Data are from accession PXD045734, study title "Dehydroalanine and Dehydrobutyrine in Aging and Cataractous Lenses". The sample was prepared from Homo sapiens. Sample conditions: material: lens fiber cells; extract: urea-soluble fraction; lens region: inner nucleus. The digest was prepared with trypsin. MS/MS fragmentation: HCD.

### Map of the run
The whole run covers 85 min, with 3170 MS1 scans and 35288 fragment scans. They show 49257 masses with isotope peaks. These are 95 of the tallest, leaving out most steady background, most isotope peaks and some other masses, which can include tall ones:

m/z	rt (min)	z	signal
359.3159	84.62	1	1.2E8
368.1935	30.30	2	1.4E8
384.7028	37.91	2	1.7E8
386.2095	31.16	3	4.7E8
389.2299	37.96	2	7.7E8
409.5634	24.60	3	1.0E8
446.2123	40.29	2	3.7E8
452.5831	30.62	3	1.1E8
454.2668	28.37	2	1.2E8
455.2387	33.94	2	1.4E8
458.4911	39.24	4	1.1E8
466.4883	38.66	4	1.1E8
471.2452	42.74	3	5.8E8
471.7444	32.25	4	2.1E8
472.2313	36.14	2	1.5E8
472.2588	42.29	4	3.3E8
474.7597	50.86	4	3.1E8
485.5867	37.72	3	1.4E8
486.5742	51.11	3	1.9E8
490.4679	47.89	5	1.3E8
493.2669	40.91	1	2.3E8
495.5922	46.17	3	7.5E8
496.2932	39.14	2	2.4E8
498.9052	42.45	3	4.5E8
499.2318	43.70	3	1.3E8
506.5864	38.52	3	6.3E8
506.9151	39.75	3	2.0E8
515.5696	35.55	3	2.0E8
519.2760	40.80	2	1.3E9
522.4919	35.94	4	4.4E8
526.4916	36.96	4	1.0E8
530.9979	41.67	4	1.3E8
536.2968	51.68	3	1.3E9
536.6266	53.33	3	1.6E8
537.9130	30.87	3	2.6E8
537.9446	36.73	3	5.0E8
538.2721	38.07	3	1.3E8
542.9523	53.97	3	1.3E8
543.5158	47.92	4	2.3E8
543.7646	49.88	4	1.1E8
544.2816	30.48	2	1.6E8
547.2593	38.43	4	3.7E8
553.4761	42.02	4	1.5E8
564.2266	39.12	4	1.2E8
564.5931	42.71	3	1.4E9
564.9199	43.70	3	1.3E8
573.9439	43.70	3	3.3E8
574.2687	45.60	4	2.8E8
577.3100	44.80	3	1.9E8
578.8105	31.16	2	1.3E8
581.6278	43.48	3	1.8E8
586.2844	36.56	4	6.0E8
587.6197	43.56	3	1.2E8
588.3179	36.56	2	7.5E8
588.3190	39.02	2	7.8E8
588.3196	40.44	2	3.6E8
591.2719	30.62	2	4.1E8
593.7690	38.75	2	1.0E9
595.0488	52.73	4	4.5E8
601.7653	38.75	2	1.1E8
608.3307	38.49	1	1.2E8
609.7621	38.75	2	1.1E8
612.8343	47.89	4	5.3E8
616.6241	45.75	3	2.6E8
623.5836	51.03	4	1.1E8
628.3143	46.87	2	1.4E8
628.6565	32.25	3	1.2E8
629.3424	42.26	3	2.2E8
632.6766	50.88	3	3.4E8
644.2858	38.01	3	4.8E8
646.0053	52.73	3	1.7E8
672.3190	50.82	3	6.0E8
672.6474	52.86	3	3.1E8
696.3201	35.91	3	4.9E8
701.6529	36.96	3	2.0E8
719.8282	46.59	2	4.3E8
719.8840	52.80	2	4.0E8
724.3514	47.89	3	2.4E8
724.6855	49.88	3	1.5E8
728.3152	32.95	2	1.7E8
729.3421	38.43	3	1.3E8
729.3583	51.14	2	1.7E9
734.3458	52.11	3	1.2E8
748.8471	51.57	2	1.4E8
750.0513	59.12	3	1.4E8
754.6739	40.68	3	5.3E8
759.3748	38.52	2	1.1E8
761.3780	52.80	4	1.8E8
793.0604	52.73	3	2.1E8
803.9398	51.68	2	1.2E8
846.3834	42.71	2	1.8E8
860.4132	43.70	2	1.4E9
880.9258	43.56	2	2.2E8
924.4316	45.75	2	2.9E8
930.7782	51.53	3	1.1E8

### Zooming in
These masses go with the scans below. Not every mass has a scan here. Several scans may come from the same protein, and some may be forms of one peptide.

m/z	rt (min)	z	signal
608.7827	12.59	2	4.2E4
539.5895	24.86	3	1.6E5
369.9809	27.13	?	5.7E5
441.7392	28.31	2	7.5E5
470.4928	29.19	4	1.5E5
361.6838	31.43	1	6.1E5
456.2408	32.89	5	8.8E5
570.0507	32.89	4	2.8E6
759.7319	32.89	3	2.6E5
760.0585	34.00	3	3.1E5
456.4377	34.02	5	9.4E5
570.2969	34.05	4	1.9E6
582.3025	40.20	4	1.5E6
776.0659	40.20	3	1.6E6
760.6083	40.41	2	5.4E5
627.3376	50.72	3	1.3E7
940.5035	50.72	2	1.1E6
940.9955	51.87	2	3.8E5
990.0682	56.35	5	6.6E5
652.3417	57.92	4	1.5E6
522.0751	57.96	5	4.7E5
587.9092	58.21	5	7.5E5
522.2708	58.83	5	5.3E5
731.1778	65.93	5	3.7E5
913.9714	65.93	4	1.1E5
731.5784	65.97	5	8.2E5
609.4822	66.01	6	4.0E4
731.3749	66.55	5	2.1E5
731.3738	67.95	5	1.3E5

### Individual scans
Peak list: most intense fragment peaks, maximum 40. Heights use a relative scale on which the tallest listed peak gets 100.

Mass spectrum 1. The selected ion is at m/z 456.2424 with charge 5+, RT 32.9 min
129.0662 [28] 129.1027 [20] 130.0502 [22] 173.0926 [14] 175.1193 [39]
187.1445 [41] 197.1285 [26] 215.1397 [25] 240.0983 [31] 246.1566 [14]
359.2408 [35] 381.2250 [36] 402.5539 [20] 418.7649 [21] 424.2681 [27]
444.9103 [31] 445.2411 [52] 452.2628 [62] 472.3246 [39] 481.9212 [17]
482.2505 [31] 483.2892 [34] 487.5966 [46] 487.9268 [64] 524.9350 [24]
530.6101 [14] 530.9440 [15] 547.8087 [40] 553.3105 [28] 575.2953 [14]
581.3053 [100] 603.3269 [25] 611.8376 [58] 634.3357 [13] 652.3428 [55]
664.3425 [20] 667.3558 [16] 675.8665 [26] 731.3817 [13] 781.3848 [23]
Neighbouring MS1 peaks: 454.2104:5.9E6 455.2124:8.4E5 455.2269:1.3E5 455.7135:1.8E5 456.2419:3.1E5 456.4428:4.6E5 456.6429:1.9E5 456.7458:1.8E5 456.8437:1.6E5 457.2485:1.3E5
Ranked matches:
1) EIRAEAEQQQQ(deam)ERAHLLAR (95%)
Matched peaks:
b5-H2O	581.31
b4-H2O	452.26
y10 2+	611.84
b6-H2O	652.34
y9 2+	547.81
y4	472.32
y1	175.12
b3-H2O	381.23
y3	359.24
y8 2+	483.29
y11 2+	675.87
y10-NH3 2+	603.33
a2	215.14
b7-H2O	781.38
y7 2+	418.76
y11-NH3 2+	667.36
y2	246.16
y12-NH3 2+	731.38

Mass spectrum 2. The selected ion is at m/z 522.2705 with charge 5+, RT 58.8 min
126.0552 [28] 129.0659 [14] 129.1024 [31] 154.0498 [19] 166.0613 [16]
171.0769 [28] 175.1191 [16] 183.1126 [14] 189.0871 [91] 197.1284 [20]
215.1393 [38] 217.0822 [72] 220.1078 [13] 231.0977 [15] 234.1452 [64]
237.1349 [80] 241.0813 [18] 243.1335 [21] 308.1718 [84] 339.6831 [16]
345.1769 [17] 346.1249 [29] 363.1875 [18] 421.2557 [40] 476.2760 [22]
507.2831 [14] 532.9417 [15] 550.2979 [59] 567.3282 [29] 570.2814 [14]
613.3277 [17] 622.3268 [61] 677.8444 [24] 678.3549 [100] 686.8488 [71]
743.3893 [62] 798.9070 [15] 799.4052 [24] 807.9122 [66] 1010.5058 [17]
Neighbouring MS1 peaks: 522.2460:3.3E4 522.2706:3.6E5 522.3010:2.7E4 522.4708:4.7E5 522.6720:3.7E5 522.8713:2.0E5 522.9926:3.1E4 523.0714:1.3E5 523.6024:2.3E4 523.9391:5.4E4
Ranked matches:
1) VHALEQVSQELETQ(deam)LRMHLESK selected as M+1 (65%)
2) VHALEQVSQ(deam)ELETQ(deam)LRMHLESK (25%)
The extra dalton could be deamidation or an isotope peak.
Matched peaks under the best match:
b6	678.35
int. ES-CO	189.09
b3	308.17
b2	237.13
int. ES	217.08
y11 2+	686.85
y13 2+	807.91
y2	234.15
y12 2+	743.39
y10 2+	622.33
b5	550.30
b4	421.26
int. LE-CO	215.14
y1-H2O	129.10
y11-H2O 2+	677.84
y13-NH3 2+	799.41
y4	476.28
int. LE	243.13
y3	363.19
y3-H2O	345.18
y5	613.33
b6 2+	339.68
int. ET	231.10
y13-H2O 2+	798.91
y8 2+	507.28

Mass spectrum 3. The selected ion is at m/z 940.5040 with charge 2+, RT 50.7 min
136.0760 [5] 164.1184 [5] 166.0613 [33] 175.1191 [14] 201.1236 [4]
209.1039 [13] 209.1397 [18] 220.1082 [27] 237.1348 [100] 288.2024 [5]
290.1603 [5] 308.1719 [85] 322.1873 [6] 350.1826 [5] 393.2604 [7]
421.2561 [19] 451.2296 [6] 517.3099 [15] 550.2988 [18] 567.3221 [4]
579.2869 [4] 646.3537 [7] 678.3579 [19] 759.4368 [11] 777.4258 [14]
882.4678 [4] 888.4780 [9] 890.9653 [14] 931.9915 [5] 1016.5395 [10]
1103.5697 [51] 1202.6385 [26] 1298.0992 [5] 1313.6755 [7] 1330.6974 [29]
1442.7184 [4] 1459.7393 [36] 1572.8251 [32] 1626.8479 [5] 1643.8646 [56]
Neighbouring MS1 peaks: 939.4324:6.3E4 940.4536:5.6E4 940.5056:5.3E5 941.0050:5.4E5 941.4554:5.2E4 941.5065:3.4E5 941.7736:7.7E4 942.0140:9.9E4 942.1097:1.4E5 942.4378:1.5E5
Ranked matches:
1) VHALEQVSQELETQLR (99%)
Matched peaks:
b2	237.13
b3	308.17
y14	1643.86
y9	1103.57
y12	1459.74
y13	1572.83
y11	1330.70
y10	1202.64
b6	678.36
b4	421.26
b5	550.30
a2	209.14
y4	517.31
b7	777.43
y1	175.12
y15 2+	890.97
int. HA	209.10
y6	759.44
y8	1016.54
y7	888.48
y11-NH3	1313.68
y5	646.35
a4	393.26
int. HAL	322.19
int. HALE	451.23
y2	288.20
y14-NH3	1626.85
b3-H2O	290.16
prec-NH3 2+	931.99
y12-NH3	1442.72

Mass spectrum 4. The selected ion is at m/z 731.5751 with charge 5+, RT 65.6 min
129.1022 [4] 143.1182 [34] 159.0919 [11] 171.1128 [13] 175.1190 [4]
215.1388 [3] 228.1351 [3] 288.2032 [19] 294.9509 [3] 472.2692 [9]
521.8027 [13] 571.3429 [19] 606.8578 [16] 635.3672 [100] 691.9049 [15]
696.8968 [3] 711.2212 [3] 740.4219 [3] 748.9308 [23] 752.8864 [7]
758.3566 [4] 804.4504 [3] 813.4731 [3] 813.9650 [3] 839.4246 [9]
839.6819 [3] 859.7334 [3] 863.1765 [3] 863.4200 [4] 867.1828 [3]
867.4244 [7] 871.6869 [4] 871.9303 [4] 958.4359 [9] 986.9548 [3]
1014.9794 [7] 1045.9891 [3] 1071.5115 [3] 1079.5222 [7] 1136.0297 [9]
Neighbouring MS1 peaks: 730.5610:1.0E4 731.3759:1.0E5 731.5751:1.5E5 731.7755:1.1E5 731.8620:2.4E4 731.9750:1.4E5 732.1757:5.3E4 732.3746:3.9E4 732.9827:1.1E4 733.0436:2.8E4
Ranked matches:
1) GLEN(deam)TLHDAKHWHDMELQNLGAVVGRLEAELR selected as M+1 (80%)
2) GLENTLHDAKHWHDMELQ(deam)NLGAVVGRLEAELR selected as M+1 (5%)
3) none of these (15%)
Matched peaks under the best match:
y12 2+	635.37
a2	143.12
y14 2+	748.93
y2	288.20
y10 2+	571.34
y11 2+	606.86
y13 2+	691.90
y9 2+	521.80
b2	171.11
imm. W	159.09
b16 2+	958.44
y8 2+	472.27
b19 2+	1136.03
b29 3+	1079.52
b17 2+	1014.98
y1	175.12
int. TL	215.14
int. NL	228.14
y15-NH3 2+	804.45
y14-NH3 2+	740.42

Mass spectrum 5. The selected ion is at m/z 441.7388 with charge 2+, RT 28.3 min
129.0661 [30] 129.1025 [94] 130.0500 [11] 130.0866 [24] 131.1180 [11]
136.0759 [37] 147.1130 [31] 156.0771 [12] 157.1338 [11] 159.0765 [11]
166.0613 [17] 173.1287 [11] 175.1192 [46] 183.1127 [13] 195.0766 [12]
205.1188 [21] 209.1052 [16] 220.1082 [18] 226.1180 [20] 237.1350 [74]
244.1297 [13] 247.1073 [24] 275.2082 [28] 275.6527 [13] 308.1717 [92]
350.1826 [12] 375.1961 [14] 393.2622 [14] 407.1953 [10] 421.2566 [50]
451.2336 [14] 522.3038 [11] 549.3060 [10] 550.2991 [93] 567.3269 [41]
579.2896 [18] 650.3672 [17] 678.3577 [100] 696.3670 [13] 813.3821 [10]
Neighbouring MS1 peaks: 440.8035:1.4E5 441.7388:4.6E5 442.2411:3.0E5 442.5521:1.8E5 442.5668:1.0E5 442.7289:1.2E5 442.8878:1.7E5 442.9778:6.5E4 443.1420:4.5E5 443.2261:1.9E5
Against scan 3, the neutral mass is about 997.53 Da lighter. The peaks in common include scan 3's b2, b3, b4, b5 and b6.
Ranked matches:
1) VHALEQVS (95%)
Matched peaks:
b6	678.36
b5	550.30
b3	308.17
b2	237.14
b4	421.26
y2	205.12
a6	650.37
int. HALE	451.23
a4	393.26
b5 2+	275.65
a5	522.30

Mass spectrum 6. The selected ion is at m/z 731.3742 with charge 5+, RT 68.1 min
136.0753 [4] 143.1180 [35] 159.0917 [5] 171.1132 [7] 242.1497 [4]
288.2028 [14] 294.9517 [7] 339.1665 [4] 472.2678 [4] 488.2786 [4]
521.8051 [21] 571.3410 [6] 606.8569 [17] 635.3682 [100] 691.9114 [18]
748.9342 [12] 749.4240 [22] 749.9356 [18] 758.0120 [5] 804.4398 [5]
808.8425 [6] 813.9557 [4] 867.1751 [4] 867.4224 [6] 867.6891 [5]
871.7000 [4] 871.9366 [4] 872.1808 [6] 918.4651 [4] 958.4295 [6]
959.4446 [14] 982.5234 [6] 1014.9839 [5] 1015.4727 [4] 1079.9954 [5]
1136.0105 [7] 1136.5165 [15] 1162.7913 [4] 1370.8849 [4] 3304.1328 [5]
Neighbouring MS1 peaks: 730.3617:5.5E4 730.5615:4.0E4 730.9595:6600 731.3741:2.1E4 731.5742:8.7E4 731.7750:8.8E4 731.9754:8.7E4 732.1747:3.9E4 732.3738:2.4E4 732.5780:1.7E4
Ranked matches:
1) GLEN(deam)TLHDAKHWHDMELQNLGAVVGRLEAELR (60%)
2) GLENTLHDAKHWHDMELQN(deam)LGAVVGRLEAELR (10%)
3) none of these (30%)
These differ only in where the modification sits.
Matched peaks under the best match:
y12 2+	635.37
a2	143.12
y9 2+	521.81
y13 2+	691.91
y11 2+	606.86
b19 2+ M+1	1136.52
y2	288.20
y14 2+	748.93
b19 2+	1136.01
b2	171.11
b16 2+	958.43
y10 2+	571.34
imm. W	159.09
b17 2+	1014.98
y15-NH3 2+	804.44
y4	488.28
y8 2+	472.27
int. LQ	242.15

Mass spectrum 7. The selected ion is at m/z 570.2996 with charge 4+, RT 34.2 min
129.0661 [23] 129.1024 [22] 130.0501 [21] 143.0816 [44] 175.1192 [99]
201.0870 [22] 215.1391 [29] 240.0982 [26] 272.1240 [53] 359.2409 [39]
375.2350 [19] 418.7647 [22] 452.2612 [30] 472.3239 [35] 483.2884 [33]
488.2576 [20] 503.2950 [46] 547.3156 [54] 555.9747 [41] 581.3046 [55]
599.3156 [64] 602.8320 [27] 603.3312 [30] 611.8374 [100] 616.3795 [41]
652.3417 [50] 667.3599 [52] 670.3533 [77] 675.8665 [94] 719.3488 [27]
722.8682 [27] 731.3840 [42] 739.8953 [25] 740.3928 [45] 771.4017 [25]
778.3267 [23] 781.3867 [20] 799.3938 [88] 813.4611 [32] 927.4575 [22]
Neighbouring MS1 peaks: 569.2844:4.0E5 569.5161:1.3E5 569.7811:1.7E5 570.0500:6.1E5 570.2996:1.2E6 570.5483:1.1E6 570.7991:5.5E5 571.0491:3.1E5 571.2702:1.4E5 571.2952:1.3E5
Ranked matches:
1) EIRAEAEQQQ(deam)QERAHLLAR selected as M+1 (90%)
Matched peaks:
y10 2+	611.84
y1	175.12
y11 2+	675.87
b7	799.39
b6	670.35
b5	599.32
b5-H2O	581.30
y9 2+	547.32
int. AEA	272.12
y11-NH3 2+	667.36
b6-H2O	652.34
y12 2+ M+1	740.39
y12-NH3 2+	731.38
y3	359.24
y4	472.32
y8 2+	483.29
b4-H2O	452.26
y10-H2O 2+ M+1	603.33
a2	215.14
y10-H2O 2+	602.83
a7	771.40
y12 2+	739.90
int. AE	201.09
y7 2+	418.76
b8	927.46
b7-H2O	781.39

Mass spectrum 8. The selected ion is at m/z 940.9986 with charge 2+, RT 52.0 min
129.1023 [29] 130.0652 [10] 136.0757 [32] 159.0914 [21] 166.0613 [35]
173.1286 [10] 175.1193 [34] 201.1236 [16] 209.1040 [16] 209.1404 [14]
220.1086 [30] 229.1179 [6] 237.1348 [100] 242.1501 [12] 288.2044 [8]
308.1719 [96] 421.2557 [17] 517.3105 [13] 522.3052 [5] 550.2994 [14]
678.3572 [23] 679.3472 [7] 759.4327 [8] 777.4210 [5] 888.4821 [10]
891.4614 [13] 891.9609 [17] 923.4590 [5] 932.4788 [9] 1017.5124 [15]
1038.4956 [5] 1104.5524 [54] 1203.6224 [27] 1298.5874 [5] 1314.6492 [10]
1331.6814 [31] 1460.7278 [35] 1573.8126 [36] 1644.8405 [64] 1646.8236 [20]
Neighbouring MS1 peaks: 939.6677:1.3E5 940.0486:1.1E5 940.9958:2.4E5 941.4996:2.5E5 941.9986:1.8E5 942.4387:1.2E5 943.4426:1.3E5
Relative to scan 3, the neutral mass is about 0.99 Da heavier. Shared peaks include scan 3's b5, b6, b7, y1, y2, y4, y6 and y7. Shifted by that mass: scan 3's y8 to 1017.51, y9 to 1104.55, y10 to 1203.62, y11 to 1331.68, y12 to 1460.73.
Ranked matches:
1) VHALEQVSQ(deam)ELETQLR (99%)
Matched peaks:
b2	237.13
b3	308.17
y14	1644.84
y9	1104.55
y13	1573.81
y12	1460.73
y1	175.12
y11	1331.68
y10	1203.62
b6	678.36
b4	421.26
y15 2+ M+1	891.96
int. HA	209.10
y8	1017.51
a2	209.14
b5	550.30
y15 2+	891.46
y4	517.31
int. QL	242.15
y11-NH3	1314.65
y7	888.48
prec-NH3 2+	932.48
y6	759.43
y2	288.20
b7	777.42
a5	522.31

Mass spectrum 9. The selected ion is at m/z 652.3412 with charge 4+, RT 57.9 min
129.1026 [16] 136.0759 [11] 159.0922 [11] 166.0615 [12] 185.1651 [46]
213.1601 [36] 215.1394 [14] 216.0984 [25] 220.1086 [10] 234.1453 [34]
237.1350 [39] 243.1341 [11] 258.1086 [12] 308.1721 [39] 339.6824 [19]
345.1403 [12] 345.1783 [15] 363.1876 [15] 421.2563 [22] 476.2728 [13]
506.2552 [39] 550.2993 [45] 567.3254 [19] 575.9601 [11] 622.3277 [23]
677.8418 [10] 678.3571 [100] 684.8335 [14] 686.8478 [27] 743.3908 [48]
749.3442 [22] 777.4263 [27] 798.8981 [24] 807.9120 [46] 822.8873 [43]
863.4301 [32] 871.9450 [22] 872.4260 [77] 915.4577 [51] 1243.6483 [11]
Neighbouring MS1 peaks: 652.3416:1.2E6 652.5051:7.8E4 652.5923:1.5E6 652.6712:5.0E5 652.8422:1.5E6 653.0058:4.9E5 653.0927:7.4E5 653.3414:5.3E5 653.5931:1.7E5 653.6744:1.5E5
Relative to scan 8, the neutral mass is about 725.35 Da heavier. The peaks in common include that scan's b2, b3, b4, b5, b6 and b7.
Ranked matches:
1) VHALEQVSQELETQ(deam)LRMHLESK (90%)
Matched peaks:
b6	678.36
y15 2+	915.46
y12 2+	743.39
y13 2+	807.91
b5	550.30
b3	308.17
b2	237.14
y2	234.15
y14-NH3 2+	863.43
b7	777.43
y11 2+	686.85
int. SQ	216.10
y10 2+	622.33
b4	421.26
y14 2+	871.95
b6 2+	339.68
y1-H2O	129.10
y3	363.19
y3-H2O	345.18
int. LE-CO	215.14
y4	476.27
int. EQ	258.11
int. SQE	345.14
int. LE	243.13
y10	1243.65
y11-H2O 2+	677.84

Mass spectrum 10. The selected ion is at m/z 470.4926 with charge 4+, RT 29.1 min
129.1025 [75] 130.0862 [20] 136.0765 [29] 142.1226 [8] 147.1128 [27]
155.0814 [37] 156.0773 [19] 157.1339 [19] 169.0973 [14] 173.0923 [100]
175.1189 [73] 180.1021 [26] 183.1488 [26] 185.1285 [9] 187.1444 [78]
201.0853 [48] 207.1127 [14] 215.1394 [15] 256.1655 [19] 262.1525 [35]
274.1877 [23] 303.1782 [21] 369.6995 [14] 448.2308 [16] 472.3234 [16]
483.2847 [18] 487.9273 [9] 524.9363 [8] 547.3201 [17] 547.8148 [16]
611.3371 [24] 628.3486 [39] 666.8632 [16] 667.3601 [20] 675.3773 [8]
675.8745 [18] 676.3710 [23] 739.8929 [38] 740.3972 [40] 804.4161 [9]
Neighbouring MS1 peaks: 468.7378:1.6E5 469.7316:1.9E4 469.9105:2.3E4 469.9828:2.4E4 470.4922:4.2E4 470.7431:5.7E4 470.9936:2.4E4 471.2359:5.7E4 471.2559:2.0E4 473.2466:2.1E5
Against scan 1, this peptide measures about 398.23 Da lighter. Shared peaks include that scan's y1, y4 and y8 2+.
Ranked matches:
1) AEAEQ(deam)QQQERAHLLAR (60%)
2) AEAEQQ(deam)QQERAHLLAR (30%)
These differ only in where the modification sits.
Matched peaks under the best match:
a2	173.09
y1	175.12
b2	201.09
y12 2+ M+1	740.40
y12 2+	739.89
y10 2+	611.34
y11-NH3 2+ M+1	667.36
y8 2+	483.28
y9 2+	547.32
y4	472.32
y11-NH3 2+	666.86
y13 2+	804.42
y11 2+	675.38

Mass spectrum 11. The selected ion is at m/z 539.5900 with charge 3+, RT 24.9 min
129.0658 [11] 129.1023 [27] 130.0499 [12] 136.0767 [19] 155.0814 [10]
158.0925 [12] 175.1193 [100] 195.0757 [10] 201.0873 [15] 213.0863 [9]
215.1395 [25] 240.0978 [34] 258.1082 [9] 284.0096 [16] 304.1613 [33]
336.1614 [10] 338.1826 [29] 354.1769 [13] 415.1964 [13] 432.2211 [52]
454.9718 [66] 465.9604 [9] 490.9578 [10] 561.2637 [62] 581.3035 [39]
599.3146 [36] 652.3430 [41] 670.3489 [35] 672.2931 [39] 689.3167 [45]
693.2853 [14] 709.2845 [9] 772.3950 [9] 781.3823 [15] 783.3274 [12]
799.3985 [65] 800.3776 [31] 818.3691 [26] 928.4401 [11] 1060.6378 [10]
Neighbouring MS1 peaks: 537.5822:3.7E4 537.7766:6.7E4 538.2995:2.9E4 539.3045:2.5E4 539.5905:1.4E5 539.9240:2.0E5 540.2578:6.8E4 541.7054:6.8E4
Ranked matches:
1) EIRAEAEQ(deam)QQ(deam)QER (95%)
Matched peaks:
y1	175.12
b7	799.40
y4	561.26
y3	432.22
y5	689.32
b6-H2O	652.34
y5-NH3	672.29
b5-H2O	581.30
b5	599.31
b6	670.35
y2	304.16
y6	818.37
a2	215.14
int. AE	201.09
b7-H2O	781.38
y3-NH3	415.20
y1-NH3	158.09
b8	928.44
y5-H2O 2+	336.16
int. Q(deam)Q	258.11

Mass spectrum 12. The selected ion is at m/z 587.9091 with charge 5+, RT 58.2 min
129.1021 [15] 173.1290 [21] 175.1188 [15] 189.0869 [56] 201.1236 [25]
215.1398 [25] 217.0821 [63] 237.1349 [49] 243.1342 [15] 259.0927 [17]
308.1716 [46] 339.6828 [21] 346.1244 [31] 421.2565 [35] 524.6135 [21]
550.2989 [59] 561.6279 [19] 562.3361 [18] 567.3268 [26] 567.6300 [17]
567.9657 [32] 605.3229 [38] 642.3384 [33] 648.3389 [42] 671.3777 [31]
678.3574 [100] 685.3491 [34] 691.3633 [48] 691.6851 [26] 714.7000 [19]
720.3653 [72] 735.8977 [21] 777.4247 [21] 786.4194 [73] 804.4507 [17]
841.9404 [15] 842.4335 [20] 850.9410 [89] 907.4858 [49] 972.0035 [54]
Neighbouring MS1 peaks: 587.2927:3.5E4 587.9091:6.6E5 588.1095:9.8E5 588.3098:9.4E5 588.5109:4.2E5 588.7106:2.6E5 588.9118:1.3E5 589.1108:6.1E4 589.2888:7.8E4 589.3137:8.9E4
Ranked matches:
1) VHALEQVSQELETQ(deam)LRMHLESKATR selected as M+1 (80%)
2) VHALEQVSQ(deam)ELETQ(deam)LRMHLESKATR (10%)
The extra dalton could be deamidation or an isotope peak.
Matched peaks under the best match:
b6	678.36
y14 2+	850.94
y13 2+	786.42
int. ES	217.08
b5	550.30
int. ES-CO	189.09
y16 2+	972.00
b2	237.13
y15 2+	907.49
b3	308.17
y16 3+	648.34
y15 3+	605.32
b4	421.26
y14 3+ M+1	567.97
y11 2+	671.38
int. LE-CO	215.14
b6 2+	339.68
b7	777.42
y13 3+	524.61
y12 2+	735.90
y14-NH3 2+	842.43
y5	562.34
y14 3+	567.63
y7	804.45
int. LE	243.13
y14-H2O 2+	841.94
y1	175.12

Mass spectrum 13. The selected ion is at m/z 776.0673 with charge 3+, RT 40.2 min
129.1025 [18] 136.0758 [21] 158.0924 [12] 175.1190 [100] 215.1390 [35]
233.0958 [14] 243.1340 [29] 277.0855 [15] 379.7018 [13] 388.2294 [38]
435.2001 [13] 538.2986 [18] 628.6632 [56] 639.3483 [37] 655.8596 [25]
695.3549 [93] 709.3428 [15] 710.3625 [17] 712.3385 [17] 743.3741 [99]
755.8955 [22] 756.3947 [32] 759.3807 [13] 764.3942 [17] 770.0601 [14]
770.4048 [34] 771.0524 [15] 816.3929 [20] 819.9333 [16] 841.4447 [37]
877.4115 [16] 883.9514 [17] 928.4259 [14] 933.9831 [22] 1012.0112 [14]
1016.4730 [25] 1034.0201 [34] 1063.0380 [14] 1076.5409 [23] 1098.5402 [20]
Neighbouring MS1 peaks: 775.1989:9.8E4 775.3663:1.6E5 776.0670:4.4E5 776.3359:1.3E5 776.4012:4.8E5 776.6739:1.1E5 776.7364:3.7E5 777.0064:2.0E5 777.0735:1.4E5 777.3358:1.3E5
Ranked matches:
1) LEAELREIRAEAEQQQQER (90%)
Matched peaks:
y1	175.12
y12 2+	743.37
y17 3+	695.35
b7	841.44
a2	215.14
y17-NH3 2+	1034.02
b13 2+ M+1	756.39
b2	243.13
b11 2+	655.86
y8	1016.47
b18 2+	1076.54
y15-NH3 2+	933.98
b13 2+	755.90
y18-NH3 2+	1098.54
y6	816.39
b15 2+	883.95
b14 2+	819.93
y7-NH3	928.43
prec-H2O 3+	770.06
b17 2+	1012.01
y1-NH3	158.09

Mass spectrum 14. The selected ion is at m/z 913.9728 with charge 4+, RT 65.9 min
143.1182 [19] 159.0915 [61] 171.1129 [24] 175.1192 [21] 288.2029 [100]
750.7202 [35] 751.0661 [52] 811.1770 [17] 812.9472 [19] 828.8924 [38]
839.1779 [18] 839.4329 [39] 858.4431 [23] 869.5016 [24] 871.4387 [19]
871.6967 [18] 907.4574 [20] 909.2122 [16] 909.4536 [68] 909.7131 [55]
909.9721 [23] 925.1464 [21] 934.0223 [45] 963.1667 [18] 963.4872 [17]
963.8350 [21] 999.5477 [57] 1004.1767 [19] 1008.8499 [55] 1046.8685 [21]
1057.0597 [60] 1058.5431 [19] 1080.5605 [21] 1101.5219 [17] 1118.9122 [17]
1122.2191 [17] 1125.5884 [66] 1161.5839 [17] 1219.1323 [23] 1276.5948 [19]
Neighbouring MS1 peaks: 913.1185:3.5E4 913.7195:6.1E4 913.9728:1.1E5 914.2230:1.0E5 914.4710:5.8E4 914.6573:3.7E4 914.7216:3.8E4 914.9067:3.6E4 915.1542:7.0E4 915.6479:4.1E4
Ranked matches:
1) GLENTLHDAKHWHDMELQNLGAVVGRLEAELR selected as M+1 (85%)
2) GLEN(deam)TLHDAKHWHDMELQNLGAVVGRLEAELR (5%)
The extra dalton could be deamidation or an isotope peak.
Matched peaks under the best match:
y2	288.20
prec-NH3 4+	909.45
y20 2+	1125.59
imm. W	159.09
y19 2+	1057.06
y18 2+	999.55
y26 3+	1008.85
y17 2+	934.02
y20 3+	750.72
y16 2+	869.50
b2	171.11
y22 3+	858.44
y1	175.12
y15 2+	812.95
a2	143.12
y25 3+	963.17
b30 3+	1122.22
prec-H2O 4+	909.21

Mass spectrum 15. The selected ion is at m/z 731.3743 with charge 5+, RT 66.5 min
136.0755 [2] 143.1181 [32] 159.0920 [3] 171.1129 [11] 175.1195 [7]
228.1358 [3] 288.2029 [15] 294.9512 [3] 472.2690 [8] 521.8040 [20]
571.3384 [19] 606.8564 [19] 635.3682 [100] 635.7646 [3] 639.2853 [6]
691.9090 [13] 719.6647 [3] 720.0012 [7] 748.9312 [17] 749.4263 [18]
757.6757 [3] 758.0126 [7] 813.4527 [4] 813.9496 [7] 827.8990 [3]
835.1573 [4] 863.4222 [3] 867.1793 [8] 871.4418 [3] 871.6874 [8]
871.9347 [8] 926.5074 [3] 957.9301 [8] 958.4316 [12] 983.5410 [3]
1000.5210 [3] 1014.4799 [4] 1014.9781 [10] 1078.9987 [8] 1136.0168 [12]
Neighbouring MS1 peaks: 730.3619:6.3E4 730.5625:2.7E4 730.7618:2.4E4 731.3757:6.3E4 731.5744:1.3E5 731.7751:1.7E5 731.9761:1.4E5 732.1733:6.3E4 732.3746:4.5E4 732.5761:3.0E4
Ranked matches:
1) GLENTLHDAKHWHDMELQ(deam)NLGAVVGRLEAELR (50%)
2) GLENTLHDAKHWHDMELQN(deam)LGAVVGRLEAELR (35%)
These differ only in where the modification sits.
Matched peaks under the best match:
y12 2+	635.37
a2	143.12
y9 2+	521.80
y10 2+	571.34
y11 2+	606.86
y14 2+ M+1	749.43
y14 2+	748.93
y2	288.20
y13 2+	691.91
b19 2+	1136.02
b16 2+ M+1	958.43
b2	171.11
y8 2+	472.27
b18 2+	1079.00
b16 2+	957.93
b18 3+ M+1	720.00
y15 2+ M+1	813.95
y1	175.12
b19 3+ M+1	758.01
y15 2+	813.45
b17 2+	1014.48
b18 3+	719.66
b19 3+	757.68
imm. W	159.09
y8-NH3	926.51
int. NL	228.14

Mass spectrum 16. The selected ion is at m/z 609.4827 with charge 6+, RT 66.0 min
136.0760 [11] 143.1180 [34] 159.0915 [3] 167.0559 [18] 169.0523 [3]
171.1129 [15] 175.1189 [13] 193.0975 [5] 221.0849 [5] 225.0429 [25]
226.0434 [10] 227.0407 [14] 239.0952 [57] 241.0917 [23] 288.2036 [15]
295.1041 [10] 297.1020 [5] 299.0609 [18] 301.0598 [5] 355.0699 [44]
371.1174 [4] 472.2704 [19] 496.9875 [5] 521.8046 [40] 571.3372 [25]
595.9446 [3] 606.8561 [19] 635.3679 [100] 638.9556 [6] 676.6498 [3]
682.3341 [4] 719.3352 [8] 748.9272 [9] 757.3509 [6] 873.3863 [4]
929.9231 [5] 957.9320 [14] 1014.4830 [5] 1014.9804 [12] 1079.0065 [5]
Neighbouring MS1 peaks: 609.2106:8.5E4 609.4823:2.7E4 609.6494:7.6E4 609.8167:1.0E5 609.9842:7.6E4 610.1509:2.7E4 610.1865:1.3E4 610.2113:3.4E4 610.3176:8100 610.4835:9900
Ranked matches:
1) GLENTLHDAKHWHDMELQNLGAVVGRLEAELR (90%)
Matched peaks:
y12 2+	635.37
y9 2+	521.80
a2	143.12
y10 2+	571.34
y11 2+	606.86
y8 2+	472.27
b2	171.11
y2	288.20
b16 2+	957.93
y1	175.12
b17 2+ M+1	1014.98
y14 2+	748.93
b18 3+	719.34
b19 3+	757.35
b16 3+	638.96
b17 2+	1014.48
b17 3+	676.65
imm. W	159.09
b15 3+	595.94

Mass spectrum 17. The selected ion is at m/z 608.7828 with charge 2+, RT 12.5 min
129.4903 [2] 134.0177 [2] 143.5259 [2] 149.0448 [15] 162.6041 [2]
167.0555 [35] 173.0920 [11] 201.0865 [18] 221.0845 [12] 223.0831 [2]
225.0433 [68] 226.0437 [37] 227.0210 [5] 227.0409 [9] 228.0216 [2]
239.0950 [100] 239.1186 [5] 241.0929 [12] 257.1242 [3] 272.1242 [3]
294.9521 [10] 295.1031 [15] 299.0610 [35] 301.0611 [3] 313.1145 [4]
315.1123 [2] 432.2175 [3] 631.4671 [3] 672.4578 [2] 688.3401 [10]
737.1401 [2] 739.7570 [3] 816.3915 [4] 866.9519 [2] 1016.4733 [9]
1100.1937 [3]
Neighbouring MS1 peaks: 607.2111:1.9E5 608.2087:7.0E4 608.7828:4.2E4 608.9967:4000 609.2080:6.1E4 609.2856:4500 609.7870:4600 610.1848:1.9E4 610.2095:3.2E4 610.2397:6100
Ranked matches:
1) AEAEQQQQER (90%)
Matched peaks:
b2	201.09
a2	173.09
y5	688.34
y8	1016.47
y6	816.39
b3	272.12
y3	432.22

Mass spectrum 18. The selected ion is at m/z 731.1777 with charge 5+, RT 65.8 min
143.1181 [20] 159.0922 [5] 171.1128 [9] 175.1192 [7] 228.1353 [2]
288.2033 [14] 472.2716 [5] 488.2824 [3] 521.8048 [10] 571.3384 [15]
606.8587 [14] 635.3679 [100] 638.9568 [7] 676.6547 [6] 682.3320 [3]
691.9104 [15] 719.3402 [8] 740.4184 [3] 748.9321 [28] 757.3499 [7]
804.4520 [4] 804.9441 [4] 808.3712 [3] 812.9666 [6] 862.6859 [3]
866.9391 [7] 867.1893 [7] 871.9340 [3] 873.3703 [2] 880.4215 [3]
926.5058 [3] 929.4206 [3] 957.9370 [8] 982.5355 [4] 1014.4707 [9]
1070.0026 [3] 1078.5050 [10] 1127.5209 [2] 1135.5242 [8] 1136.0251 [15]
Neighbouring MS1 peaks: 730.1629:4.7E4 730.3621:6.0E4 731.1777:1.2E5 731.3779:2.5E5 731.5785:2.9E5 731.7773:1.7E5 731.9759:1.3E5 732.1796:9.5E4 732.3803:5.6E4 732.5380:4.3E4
Same neutral mass as scan 16, in a different charge state and at about the same time. Recurring here: that scan's y1, y2, y8 2+, y9 2+, y10 2+, y11 2+, y12 2+ and y14 2+.
Ranked matches:
1) GLENTLHDAKHWHDMELQNLGAVVGRLEAELR (90%)
Matched peaks:
y12 2+	635.37
y14 2+	748.93
a2	143.12
y10 2+	571.34
y13 2+	691.91
b19 2+ M+1	1136.03
y11 2+	606.86
y2	288.20
y9 2+	521.80
b18 2+	1078.51
b17 2+	1014.47
b2	171.11
b16 2+	957.94
b19 2+	1135.52
b18 3+	719.34
b16 3+	638.96
b19 3+	757.35
y1	175.12
b17 3+	676.65
y15 2+	812.97
y8 2+	472.27
imm. W	159.09
y15-NH3 2+	804.45
y14-NH3 2+	740.42
y4	488.28
y8-NH3	926.51
b8	880.42
int. NL	228.14

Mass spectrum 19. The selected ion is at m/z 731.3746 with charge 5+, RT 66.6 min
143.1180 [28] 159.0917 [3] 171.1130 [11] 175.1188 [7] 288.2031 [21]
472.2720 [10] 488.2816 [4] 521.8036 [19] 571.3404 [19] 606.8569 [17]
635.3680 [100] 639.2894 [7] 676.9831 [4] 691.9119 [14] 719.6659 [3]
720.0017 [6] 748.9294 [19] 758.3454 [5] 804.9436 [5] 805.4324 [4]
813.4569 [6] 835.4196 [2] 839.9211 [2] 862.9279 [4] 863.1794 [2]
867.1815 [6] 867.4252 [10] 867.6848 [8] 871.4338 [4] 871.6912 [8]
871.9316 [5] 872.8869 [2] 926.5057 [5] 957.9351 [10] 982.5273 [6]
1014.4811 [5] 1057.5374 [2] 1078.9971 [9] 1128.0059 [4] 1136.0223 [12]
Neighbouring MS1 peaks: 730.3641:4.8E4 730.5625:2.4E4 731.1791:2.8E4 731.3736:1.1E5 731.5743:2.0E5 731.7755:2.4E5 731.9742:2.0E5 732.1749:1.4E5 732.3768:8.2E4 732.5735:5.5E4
Compared with scan 16, this peptide measures about 0.98 Da heavier. Shared peaks include scan 16's y1, y2, y8 2+, y9 2+, y10 2+, y11 2+, y12 2+ and y14 2+. Shifted by that mass, divided by the ion's charge: scan 16's b18 3+ to 719.67.
Ranked matches:
1) GLENTLHDAKHWHDMELQ(deam)NLGAVVGRLEAELR (80%)
2) GLENTLHDAKHWHDMELQN(deam)LGAVVGRLEAELR (5%)
These differ only in where the modification sits.
Matched peaks under the best match:
y12 2+	635.37
a2	143.12
y2	288.20
y9 2+	521.80
y10 2+	571.34
y14 2+	748.93
y11 2+	606.86
y13 2+	691.91
b19 2+	1136.02
b2	171.11
y8 2+	472.27
b16 2+	957.94
b18 2+	1079.00
y1	175.12
y15 2+	813.46
b18 3+ M+1	720.00
y8-NH3	926.51
y15-NH3 2+	804.94
b17 2+	1014.48
y4	488.28
b18 3+	719.67
imm. W	159.09
y19 2+	1057.54

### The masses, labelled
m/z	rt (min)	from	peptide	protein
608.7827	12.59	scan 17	AEAEQQQQER	BFSP2
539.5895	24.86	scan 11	EIRAEAEQ(deam)QQ(deam)QER	BFSP2
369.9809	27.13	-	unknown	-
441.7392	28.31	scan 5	VHALEQVS	BFSP2
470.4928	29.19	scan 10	AEAEQ(deam)QQQERAHLLAR (site uncertain)	BFSP2
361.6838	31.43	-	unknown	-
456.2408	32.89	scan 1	EIRAEAEQQQQ(deam)ERAHLLAR	BFSP2
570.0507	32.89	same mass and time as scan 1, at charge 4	EIRAEAEQQQQ(deam)ERAHLLAR	BFSP2
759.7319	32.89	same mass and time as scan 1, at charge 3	EIRAEAEQQQQ(deam)ERAHLLAR	BFSP2
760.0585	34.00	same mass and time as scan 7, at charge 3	EIRAEAEQQQ(deam)QERAHLLAR selected as M+1	BFSP2
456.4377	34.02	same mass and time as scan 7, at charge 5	EIRAEAEQQQ(deam)QERAHLLAR selected as M+1	BFSP2
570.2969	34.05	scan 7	EIRAEAEQQQ(deam)QERAHLLAR selected as M+1	BFSP2
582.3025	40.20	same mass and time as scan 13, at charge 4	LEAELREIRAEAEQQQQER	BFSP2
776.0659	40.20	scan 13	LEAELREIRAEAEQQQQER	BFSP2
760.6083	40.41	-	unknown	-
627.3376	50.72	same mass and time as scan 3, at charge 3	VHALEQVSQELETQLR	BFSP2
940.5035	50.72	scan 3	VHALEQVSQELETQLR	BFSP2
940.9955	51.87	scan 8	VHALEQVSQ(deam)ELETQLR	BFSP2
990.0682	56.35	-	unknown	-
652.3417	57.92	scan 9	VHALEQVSQELETQ(deam)LRMHLESK	BFSP2
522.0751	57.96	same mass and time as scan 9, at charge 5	VHALEQVSQELETQ(deam)LRMHLESK	BFSP2
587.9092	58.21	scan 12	VHALEQVSQELETQ(deam)LRMHLESKATR selected as M+1 (uncertain)	BFSP2
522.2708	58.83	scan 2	VHALEQVSQELETQ(deam)LRMHLESK selected as M+1 (uncertain)	BFSP2
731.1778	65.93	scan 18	GLENTLHDAKHWHDMELQNLGAVVGRLEAELR	BFSP2
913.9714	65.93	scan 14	GLENTLHDAKHWHDMELQNLGAVVGRLEAELR selected as M+1	BFSP2
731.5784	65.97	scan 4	GLEN(deam)TLHDAKHWHDMELQNLGAVVGRLEAELR selected as M+1 (uncertain)	BFSP2
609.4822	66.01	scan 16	GLENTLHDAKHWHDMELQNLGAVVGRLEAELR	BFSP2
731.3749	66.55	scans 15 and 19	GLENTLHDAKHWHDMELQ(deam)NLGAVVGRLEAELR (site uncertain)	BFSP2
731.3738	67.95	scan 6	GLEN(deam)TLHDAKHWHDMELQNLGAVVGRLEAELR (uncertain)	BFSP2, if the peptide is right

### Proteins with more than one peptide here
- Scans 1, 2, 3, 4, 5, 7, 8, 9, 10, 11, 12, 13, 14, 15, 16, 17, 18 and 19: 10 peptides of Phakinin (BFSP2, Q13515). These scans cover residues 122-146 and 344-394 of its 415 residues. Scan 6 may belong here too.